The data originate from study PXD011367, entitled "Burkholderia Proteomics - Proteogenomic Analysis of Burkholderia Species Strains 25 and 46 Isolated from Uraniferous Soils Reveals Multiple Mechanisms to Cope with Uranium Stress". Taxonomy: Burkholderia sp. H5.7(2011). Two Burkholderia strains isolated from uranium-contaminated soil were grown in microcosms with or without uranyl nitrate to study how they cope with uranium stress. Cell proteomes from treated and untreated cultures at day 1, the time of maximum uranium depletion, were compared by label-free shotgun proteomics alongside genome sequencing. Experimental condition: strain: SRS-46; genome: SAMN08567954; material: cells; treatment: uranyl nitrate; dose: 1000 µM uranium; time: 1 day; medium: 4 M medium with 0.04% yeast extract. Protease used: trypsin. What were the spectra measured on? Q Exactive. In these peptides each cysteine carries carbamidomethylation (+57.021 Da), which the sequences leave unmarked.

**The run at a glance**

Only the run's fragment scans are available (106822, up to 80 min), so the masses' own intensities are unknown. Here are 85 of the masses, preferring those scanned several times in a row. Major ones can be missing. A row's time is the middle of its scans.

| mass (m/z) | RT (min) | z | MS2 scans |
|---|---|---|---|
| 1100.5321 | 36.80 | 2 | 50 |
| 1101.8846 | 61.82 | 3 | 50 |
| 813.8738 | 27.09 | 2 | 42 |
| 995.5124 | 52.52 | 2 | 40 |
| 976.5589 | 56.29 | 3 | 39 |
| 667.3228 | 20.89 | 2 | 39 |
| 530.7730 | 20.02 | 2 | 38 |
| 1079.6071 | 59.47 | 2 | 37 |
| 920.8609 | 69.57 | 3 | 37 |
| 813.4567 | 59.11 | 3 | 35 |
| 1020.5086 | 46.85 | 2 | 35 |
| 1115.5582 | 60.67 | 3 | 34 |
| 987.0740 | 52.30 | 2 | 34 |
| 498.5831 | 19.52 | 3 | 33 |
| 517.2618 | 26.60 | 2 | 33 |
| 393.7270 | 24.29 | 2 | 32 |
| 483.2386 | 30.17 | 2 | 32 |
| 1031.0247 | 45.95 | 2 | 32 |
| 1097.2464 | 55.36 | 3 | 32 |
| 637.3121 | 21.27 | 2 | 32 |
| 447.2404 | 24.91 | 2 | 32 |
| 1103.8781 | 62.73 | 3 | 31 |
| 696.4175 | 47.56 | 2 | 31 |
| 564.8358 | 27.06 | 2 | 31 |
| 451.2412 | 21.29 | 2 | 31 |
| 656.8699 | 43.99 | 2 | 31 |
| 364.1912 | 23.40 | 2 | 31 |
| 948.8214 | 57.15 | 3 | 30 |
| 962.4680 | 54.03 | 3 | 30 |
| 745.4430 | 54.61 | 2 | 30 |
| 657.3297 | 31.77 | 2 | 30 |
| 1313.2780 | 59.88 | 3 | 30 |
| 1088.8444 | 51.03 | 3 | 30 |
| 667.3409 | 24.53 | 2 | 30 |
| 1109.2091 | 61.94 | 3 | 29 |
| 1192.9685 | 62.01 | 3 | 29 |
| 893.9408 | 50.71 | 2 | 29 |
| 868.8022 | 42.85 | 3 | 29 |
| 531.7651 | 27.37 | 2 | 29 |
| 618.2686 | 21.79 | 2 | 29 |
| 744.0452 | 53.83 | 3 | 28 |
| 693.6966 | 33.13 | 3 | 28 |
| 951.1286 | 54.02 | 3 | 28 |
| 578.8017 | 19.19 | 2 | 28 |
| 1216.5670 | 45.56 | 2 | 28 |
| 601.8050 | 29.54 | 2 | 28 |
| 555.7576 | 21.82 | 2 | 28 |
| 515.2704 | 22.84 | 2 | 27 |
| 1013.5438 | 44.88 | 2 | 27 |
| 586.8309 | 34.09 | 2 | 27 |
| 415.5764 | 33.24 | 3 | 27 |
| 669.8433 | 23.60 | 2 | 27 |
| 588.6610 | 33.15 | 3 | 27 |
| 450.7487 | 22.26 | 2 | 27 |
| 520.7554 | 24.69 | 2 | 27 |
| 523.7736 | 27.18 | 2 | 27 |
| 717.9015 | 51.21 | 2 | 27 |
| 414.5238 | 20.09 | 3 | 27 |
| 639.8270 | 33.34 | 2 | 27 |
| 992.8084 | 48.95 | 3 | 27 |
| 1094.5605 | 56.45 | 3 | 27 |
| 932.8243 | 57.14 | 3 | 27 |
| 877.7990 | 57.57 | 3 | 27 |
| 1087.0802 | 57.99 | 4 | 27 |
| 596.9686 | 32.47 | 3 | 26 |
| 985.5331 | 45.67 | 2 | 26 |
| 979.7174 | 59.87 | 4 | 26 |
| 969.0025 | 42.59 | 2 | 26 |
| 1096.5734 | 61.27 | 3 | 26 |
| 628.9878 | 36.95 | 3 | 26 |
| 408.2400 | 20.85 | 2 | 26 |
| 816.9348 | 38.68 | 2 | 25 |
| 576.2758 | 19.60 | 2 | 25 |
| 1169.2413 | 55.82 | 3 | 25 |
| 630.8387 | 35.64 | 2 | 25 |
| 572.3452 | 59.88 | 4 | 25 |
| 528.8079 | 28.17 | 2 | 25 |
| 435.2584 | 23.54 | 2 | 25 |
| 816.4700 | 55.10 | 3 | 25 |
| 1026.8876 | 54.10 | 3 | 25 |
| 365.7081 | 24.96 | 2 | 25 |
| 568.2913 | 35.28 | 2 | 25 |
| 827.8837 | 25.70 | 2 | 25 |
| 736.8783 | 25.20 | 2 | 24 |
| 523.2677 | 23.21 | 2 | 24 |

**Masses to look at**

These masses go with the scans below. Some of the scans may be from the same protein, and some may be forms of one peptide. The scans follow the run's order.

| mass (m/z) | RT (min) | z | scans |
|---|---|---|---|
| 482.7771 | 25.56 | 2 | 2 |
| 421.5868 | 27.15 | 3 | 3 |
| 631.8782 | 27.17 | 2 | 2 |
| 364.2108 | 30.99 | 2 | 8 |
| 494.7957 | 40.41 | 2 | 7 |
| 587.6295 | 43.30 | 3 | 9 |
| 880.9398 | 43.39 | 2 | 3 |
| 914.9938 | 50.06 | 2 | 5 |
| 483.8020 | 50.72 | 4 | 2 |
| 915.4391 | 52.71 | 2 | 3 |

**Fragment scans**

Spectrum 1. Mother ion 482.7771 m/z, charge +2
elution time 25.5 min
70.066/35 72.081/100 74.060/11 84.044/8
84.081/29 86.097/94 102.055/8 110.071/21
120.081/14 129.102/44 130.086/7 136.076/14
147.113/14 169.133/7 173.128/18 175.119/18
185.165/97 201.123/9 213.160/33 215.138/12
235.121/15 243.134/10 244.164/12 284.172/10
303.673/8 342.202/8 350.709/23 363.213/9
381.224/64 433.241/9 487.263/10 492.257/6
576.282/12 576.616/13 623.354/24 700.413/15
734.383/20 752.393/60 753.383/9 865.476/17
Fragment assignments:
147.113: y1
284.172: y2
381.224: y3
623.354: y5
752.393: y6
865.476: y7
433.241: y7++
213.160: b2
342.202: b3
129.102: y1-H2O
130.086: y1-NH3
363.213: y3-H2O
492.257: y4-H2O
734.383: y6-H2O
185.165: a2
215.138: internal LE-CO
235.121: internal PH
243.134: internal LE
70.066: Imm-P
72.081: Imm-V
84.044: Imm-E-H2O
84.081: Imm-K-NH3
86.097: Imm-L/I
102.055: Imm-E
110.071: Imm-H
Possible sequences:
  VLELEPHK | almost certain
Source protein: 3-hydroxyacyl-[acyl-carrier-protein] dehydratase FabZ (fabZ, A0A0J5WH53, Burkholderia cepacia)

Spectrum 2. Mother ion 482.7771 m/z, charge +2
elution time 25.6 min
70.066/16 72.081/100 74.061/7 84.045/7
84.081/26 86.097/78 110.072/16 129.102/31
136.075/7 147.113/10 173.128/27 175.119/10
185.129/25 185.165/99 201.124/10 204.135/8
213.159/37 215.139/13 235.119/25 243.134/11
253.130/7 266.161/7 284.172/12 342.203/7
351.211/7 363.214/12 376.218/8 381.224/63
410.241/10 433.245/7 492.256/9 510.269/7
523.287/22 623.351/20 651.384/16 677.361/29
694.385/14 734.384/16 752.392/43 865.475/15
The same precursor as scan 1 and at about the same time. Shared peaks include that scan's b3, y1, y2, y3, y5, y6, y7 and y7++.
Fragment assignments:
147.113: y1
284.172: y2
381.224: y3
510.269: y4
623.351: y5
752.392: y6
865.475: y7
433.245: y7++
213.159: b2
342.203: b3
129.102: y1-H2O
266.161: y2-H2O
363.214: y3-H2O
492.256: y4-H2O
734.384: y6-H2O
185.165: a2
215.139: internal LE-CO
235.119: internal PH
243.134: internal LE
70.066: Imm-P
72.081: Imm-V
84.045: Imm-E-H2O
84.081: Imm-K-NH3
86.097: Imm-L/I
110.072: Imm-H
Possible sequences:
  VLELEPHK | almost certain
Source protein: 3-hydroxyacyl-[acyl-carrier-protein] dehydratase FabZ (fabZ, A0A0J5WH53, Burkholderia cepacia)

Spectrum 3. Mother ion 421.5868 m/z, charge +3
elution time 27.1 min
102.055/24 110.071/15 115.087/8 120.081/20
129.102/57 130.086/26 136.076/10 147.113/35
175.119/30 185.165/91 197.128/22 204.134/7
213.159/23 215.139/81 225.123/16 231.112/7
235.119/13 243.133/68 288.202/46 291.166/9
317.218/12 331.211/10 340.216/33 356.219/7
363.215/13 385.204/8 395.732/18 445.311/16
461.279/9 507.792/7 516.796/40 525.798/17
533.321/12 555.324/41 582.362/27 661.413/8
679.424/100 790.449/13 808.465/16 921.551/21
Against scan 1, the neutral mass is about 298.20 Da heavier. Recurring here: scan 1's b2 and y1. Moved by the same mass: that scan's y3 to 679.424 (y6 here), y5 to 921.551 (y8 here).
Fragment assignments:
147.113: y1
317.218: y3
445.311: y4
679.424: y6
340.216: y6++
808.465: y7
921.551: y8
461.279: y8++
525.798: y9++
213.159: b2
129.102: y1-H2O
130.086: y1-NH3
790.449: y7-H2O
395.732: y7-H2O++
516.796: y9-H2O++
185.165: a2
215.139: internal LE-CO
225.123: internal LE-H2O
235.119: internal PH
243.133: internal LE
356.219: internal LEL
363.215: internal PHK
533.321: internal PHKGI
102.055: Imm-E
110.071: Imm-H
Possible sequences:
  VLELEPHKGIK | almost certain
Source protein: 3-hydroxyacyl-[acyl-carrier-protein] dehydratase FabZ (fabZ, A0A0J5WH53, Burkholderia cepacia)

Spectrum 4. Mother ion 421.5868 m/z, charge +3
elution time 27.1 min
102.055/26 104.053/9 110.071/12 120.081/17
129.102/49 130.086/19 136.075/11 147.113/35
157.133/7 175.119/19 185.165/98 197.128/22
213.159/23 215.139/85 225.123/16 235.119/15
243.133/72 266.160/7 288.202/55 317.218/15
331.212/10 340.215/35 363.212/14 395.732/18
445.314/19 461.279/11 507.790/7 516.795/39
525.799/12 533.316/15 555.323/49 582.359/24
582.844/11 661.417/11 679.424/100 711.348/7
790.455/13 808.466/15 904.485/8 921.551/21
Same precursor as scan 3 and at about the same time. The peaks in common include scan 3's y3, y4, y6, y6++, y7, y8, y8++ and y9++.
Fragment assignments:
147.113: y1
317.218: y3
445.314: y4
679.424: y6
340.215: y6++
808.466: y7
921.551: y8
461.279: y8++
525.799: y9++
213.159: b2
129.102: y1-H2O
130.086: y1-NH3
790.455: y7-H2O
395.732: y7-H2O++
516.795: y9-H2O++
185.165: a2
215.139: internal LE-CO
225.123: internal LE-H2O
235.119: internal PH
243.133: internal LE
266.160: internal HK
363.212: internal PHK
533.316: internal PHKGI
102.055: Imm-E
110.071: Imm-H
Possible sequences:
  VLELEPHKGIK | almost certain
Source protein: 3-hydroxyacyl-[acyl-carrier-protein] dehydratase FabZ (fabZ, A0A0J5WH53, Burkholderia cepacia)

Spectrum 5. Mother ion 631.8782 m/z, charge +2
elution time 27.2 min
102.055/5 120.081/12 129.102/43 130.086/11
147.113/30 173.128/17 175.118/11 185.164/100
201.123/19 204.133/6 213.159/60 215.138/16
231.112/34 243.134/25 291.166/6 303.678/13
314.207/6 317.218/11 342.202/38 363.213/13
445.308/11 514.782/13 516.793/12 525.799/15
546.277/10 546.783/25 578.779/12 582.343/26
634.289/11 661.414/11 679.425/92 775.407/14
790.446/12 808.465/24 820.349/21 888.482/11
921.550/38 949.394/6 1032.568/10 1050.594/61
The same neutral mass as scan 3, in a different charge state and at about the same time. The peaks in common include scan 3's b2, y1, y3, y4, y6, y7, y8 and y9++.
Fragment assignments:
147.113: y1
317.218: y3
445.308: y4
679.425: y6
808.465: y7
921.550: y8
1050.594: y9
525.799: y9++
582.343: y10++
213.159: b2
342.202: b3
129.102: y1-H2O
130.086: y1-NH3
516.793: y9-H2O++
185.164: a2
314.207: a3
215.138: internal LE-CO
243.134: internal LE
363.213: internal PHK
102.055: Imm-E
Possible sequences:
  VLELEPHKGIK | almost certain
Source protein: 3-hydroxyacyl-[acyl-carrier-protein] dehydratase FabZ (fabZ, A0A0J5WH53, Burkholderia cepacia)

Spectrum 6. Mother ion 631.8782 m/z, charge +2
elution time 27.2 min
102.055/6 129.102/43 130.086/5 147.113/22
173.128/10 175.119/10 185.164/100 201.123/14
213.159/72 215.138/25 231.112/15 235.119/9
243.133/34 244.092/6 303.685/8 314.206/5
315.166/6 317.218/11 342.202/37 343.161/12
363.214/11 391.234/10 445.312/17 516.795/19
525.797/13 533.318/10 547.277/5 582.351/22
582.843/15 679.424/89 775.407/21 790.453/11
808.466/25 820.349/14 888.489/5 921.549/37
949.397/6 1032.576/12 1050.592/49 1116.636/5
The same precursor as scan 5 and at about the same time. Recurring here: that scan's y1, y3, y4, y6, y7, y8, y9 and y9++.
Fragment assignments:
147.113: y1
317.218: y3
445.312: y4
679.424: y6
808.466: y7
921.549: y8
1050.592: y9
525.797: y9++
213.159: b2
342.202: b3
1116.636: b10
129.102: y1-H2O
130.086: y1-NH3
790.453: y7-H2O
1032.576: y9-H2O
516.795: y9-H2O++
185.164: a2
314.206: a3
215.138: internal LE-CO
235.119: internal PH
243.133: internal LE
363.214: internal PHK
533.318: internal PHKGI
102.055: Imm-E
Possible sequences:
  VLELEPHKGIK | almost certain
Source protein: 3-hydroxyacyl-[acyl-carrier-protein] dehydratase FabZ (fabZ, A0A0J5WH53, Burkholderia cepacia)

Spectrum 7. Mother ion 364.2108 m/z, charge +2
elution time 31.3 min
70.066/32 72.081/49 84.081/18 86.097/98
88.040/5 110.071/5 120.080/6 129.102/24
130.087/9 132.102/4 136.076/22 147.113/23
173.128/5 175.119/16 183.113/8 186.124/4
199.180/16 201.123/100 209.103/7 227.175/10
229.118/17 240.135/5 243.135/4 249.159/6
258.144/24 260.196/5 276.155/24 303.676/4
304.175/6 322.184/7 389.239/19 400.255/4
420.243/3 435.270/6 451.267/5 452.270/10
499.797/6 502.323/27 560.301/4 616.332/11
Fragment assignments: no ion series assigned
Possible sequences: no reliable match

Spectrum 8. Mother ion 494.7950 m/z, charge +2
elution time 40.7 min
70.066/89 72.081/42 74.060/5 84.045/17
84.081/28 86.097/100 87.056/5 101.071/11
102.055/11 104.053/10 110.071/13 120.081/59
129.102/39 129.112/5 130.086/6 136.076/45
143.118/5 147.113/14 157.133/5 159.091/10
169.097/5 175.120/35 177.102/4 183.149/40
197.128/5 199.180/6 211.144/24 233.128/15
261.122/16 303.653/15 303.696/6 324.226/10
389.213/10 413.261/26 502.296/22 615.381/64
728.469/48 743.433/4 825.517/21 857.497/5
Fragment assignments:
175.120: y1
389.213: y3
502.296: y4
615.381: y5
728.469: y6
825.517: y7
413.261: y7++
261.122: b2
233.128: a2
183.149: internal PI-CO
211.144: internal PI
324.226: internal PIL
70.066: Imm-P
72.081: Imm-V
86.097: Imm-L/I
129.112: Imm-R
136.076: Imm-Y
Possible sequences:
  YPILLVDR | almost certain
Source protein: 3-hydroxyacyl-[acyl-carrier-protein] dehydratase FabZ (fabZ, A0A0J5WH53, Burkholderia cepacia)

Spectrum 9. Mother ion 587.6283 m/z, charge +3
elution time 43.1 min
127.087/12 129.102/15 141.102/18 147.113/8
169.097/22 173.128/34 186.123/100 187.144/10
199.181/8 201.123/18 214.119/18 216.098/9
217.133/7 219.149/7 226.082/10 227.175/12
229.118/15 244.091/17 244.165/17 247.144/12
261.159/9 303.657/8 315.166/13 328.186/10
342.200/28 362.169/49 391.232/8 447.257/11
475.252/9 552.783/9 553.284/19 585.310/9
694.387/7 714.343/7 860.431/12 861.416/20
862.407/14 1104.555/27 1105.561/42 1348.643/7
Fragment assignments:
147.113: y1
244.165: y2
391.232: y3
585.310: y5
860.431: y7
1104.555: y9
552.783: y9++
214.119: b2
129.102: y1-H2O
186.123: a2
315.166: internal SIN
Possible sequences:
  NVSINEPFFQGHFPK | almost certain
Source protein: 3-hydroxyacyl-[acyl-carrier-protein] dehydratase FabZ (fabZ, A0A0J5WH53, Burkholderia cepacia)

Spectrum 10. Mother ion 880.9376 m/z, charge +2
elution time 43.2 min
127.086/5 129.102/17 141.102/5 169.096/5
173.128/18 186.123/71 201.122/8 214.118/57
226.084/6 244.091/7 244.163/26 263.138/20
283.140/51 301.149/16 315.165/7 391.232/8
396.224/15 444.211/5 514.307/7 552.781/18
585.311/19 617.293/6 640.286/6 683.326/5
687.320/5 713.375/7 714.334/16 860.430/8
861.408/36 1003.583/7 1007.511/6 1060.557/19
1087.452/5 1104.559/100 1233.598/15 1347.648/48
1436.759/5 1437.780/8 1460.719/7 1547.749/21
Same neutral mass as scan 9, at another charge and at about the same time. Recurring here: scan 9's b2, y2, y3, y5, y7, y9 and y9++.
Fragment assignments:
244.163: y2
391.232: y3
585.311: y5
713.375: y6
860.430: y7
1007.511: y8
1104.559: y9
552.781: y9++
1347.648: y11
1460.719: y12
1547.749: y13
214.118: b2
301.149: b3
1233.598: b11
129.102: y1-H2O
283.140: b3-H2O
396.224: b4-H2O
640.286: b6-NH3
186.123: a2
173.128: internal SI-CO
201.122: internal SI
244.091: internal NE
315.165: internal SIN
714.334: internal PFFQGH
Possible sequences:
  NVSINEPFFQGHFPK | almost certain
Source protein: 3-hydroxyacyl-[acyl-carrier-protein] dehydratase FabZ (fabZ, A0A0J5WH53, Burkholderia cepacia)

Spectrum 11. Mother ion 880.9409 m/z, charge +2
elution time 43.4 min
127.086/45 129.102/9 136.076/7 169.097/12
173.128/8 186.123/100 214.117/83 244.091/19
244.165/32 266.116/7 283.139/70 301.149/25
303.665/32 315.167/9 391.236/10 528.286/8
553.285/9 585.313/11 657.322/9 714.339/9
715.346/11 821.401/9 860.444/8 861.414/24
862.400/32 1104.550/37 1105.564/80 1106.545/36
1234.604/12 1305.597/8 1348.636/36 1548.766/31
The same neutral mass as scan 9, at another charge and at about the same time. Recurring here: that scan's b2, y2, y3, y5, y7 and y9.
Fragment assignments:
244.165: y2
391.236: y3
585.313: y5
860.444: y7
1104.550: y9
214.117: b2
301.149: b3
528.286: b5
657.322: b6
129.102: y1-H2O
283.139: b3-H2O
186.123: a2
244.091: internal NE
315.167: internal SIN
714.339: internal PFFQGH
Possible sequences:
  NVSINEPFFQGHFPK | almost certain
Source protein: 3-hydroxyacyl-[acyl-carrier-protein] dehydratase FabZ (fabZ, A0A0J5WH53, Burkholderia cepacia)

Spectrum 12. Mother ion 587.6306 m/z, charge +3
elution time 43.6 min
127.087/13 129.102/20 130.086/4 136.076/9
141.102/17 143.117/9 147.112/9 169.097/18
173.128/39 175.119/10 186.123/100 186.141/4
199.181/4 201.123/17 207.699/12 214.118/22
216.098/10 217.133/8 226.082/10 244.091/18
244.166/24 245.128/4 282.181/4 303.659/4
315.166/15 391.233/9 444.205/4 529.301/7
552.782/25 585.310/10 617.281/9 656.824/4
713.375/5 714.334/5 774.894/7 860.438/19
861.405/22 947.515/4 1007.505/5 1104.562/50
Same neutral mass as scan 11, at another charge and at about the same time. Shared peaks include scan 11's b2, y2, y3, y5, y7 and y9.
Fragment assignments:
147.112: y1
244.166: y2
391.233: y3
585.310: y5
713.375: y6
860.438: y7
1007.505: y8
1104.562: y9
552.782: y9++
214.118: b2
129.102: y1-H2O
130.086: y1-NH3
186.123: a2
173.128: internal SI-CO
201.123: internal SI
216.098: internal NE-CO
217.133: internal PF-CO
226.082: internal NE-H2O
244.091: internal NE
245.128: internal PF
315.166: internal SIN
444.205: internal SINE
714.334: internal PFFQGH
Possible sequences:
  NVSINEPFFQGHFPK | almost certain
Source protein: 3-hydroxyacyl-[acyl-carrier-protein] dehydratase FabZ (fabZ, A0A0J5WH53, Burkholderia cepacia)

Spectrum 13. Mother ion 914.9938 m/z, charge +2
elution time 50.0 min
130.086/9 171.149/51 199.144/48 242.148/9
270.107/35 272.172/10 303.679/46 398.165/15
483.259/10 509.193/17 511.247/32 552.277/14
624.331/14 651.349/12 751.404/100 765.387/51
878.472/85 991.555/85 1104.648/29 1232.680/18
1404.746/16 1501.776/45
Fragment assignments:
552.277: y4
651.349: y5
765.387: y6
878.472: y7
991.555: y8
1104.648: y9
1404.746: y12
751.404: y13++
199.144: b2
171.149: a2
242.148: internal QL
270.107: internal PGD
398.165: internal PGDQ
511.247: internal PGDQL
624.331: internal PGDQLI
Possible sequences:
  VVEPGDQLILNVTFER | almost certain
Source protein: 3-hydroxyacyl-[acyl-carrier-protein] dehydratase FabZ (fabZ, A0A0J5WH53, Burkholderia cepacia)

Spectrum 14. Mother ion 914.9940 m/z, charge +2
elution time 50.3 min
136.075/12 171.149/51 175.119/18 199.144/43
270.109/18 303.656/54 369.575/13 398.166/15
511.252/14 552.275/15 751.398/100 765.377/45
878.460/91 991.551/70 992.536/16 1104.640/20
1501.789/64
Same precursor as scan 13 and at about the same time. Recurring here: scan 13's b2, y4, y6, y7, y8, y9 and y13++.
Fragment assignments:
175.119: y1
552.275: y4
765.377: y6
878.460: y7
991.551: y8
1104.640: y9
1501.789: y13
751.398: y13++
199.144: b2
171.149: a2
270.109: internal PGD
398.166: internal PGDQ
511.252: internal PGDQL
Possible sequences:
  VVEPGDQLILNVTFER | almost certain
Source protein: 3-hydroxyacyl-[acyl-carrier-protein] dehydratase FabZ (fabZ, A0A0J5WH53, Burkholderia cepacia)

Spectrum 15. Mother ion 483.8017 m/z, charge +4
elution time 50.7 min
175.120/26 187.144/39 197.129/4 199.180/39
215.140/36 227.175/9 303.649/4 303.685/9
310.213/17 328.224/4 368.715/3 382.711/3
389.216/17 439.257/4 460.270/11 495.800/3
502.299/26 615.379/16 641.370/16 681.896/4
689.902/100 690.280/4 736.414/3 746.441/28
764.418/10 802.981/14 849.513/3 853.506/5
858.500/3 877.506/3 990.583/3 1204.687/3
Compared with scan 8, this peptide measures about 943.60 Da heavier. Recurring here: scan 8's y1, y3, y4 and y5.
Fragment assignments:
175.120: y1
389.216: y3
502.299: y4
615.379: y5
641.370: y10++
689.902: y11++
460.270: y11+++
746.441: y12++
802.981: y13++
853.506: y14++
227.175: b2
328.224: b3
310.213: b3-H2O
199.180: a2
187.144: internal LT-CO
197.129: internal LT-H2O
215.140: internal LT
764.418: internal PHRYPI
Possible sequences:
  ILTLLPHRYPILLVDR | almost certain
Source protein: 3-hydroxyacyl-[acyl-carrier-protein] dehydratase FabZ (fabZ, A0A0J5WH53, Burkholderia cepacia)

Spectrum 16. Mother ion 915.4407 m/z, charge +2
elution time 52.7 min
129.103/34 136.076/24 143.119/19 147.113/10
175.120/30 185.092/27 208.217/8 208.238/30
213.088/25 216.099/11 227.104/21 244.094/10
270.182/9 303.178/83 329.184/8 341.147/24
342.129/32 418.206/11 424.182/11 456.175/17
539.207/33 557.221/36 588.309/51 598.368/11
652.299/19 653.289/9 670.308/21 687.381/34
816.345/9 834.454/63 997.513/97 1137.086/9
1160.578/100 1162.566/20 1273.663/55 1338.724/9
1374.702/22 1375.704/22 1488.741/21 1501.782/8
Fragment assignments:
175.120: y1
303.178: y3
418.206: y4
588.309: y6
687.381: y7
834.454: y8
997.513: y9
1160.578: y10
1273.663: y11
1374.702: y12
1488.741: y13
213.088: b2
342.129: b3
456.175: b4
557.221: b5
670.308: b6
539.207: b5-H2O
652.299: b6-H2O
816.345: b7-NH3
185.092: a2
216.099: internal NT
227.104: internal PE
244.094: internal EN
270.182: internal VGI
329.184: internal NTL
341.147: internal PEN
136.076: Imm-Y
1375.704: y12 isotope
Possible sequences:
  DPENTLYYFVGIDGAR | almost certain
Source protein: 3-hydroxyacyl-[acyl-carrier-protein] dehydratase FabZ (fabZ, A0A0J5WH53, Burkholderia cepacia)

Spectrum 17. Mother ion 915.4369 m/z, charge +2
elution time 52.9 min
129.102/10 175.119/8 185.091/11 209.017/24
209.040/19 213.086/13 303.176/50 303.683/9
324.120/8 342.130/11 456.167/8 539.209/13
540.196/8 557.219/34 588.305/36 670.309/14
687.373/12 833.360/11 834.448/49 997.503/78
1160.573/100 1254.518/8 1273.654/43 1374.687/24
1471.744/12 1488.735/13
The same precursor as scan 16 and at about the same time. Recurring here: scan 16's y6, y7, y8, y9, y10, y11, y12 and y13.
Fragment assignments:
175.119: y1
303.176: y3
588.305: y6
687.373: y7
834.448: y8
997.503: y9
1160.573: y10
1273.654: y11
1374.687: y12
1488.735: y13
213.086: b2
342.130: b3
456.167: b4
557.219: b5
670.309: b6
833.360: b7
1471.744: y13-NH3
324.120: b3-H2O
539.209: b5-H2O
540.196: b5-NH3
185.091: a2
Possible sequences:
  DPENTLYYFVGIDGAR | almost certain
Source protein: 3-hydroxyacyl-[acyl-carrier-protein] dehydratase FabZ (fabZ, A0A0J5WH53, Burkholderia cepacia)

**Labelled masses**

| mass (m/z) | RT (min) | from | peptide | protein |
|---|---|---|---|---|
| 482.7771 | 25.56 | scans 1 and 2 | VLELEPHK | fabZ |
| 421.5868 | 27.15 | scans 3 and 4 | VLELEPHKGIK | fabZ |
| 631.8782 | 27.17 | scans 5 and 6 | VLELEPHKGIK | fabZ |
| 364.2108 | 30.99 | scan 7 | no label | - |
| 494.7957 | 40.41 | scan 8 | YPILLVDR | fabZ |
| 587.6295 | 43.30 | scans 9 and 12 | NVSINEPFFQGHFPK | fabZ |
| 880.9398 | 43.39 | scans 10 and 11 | NVSINEPFFQGHFPK | fabZ |
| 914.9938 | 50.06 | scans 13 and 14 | VVEPGDQLILNVTFER | fabZ |
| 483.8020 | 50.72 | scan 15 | ILTLLPHRYPILLVDR | fabZ |
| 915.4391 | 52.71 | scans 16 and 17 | DPENTLYYFVGIDGAR | fabZ |

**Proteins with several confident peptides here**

- Scans 1, 2, 3, 4, 5, 6, 8, 9, 10, 11, 12, 13, 14, 15, 16 and 17: 7 peptides of 3-hydroxyacyl-[acyl-carrier-protein] dehydratase FabZ (fabZ, A0A0J5WH53, Burkholderia cepacia). These scans cover residues 13-39, 43-57, 86-101 and 105-120 of its 155 residues.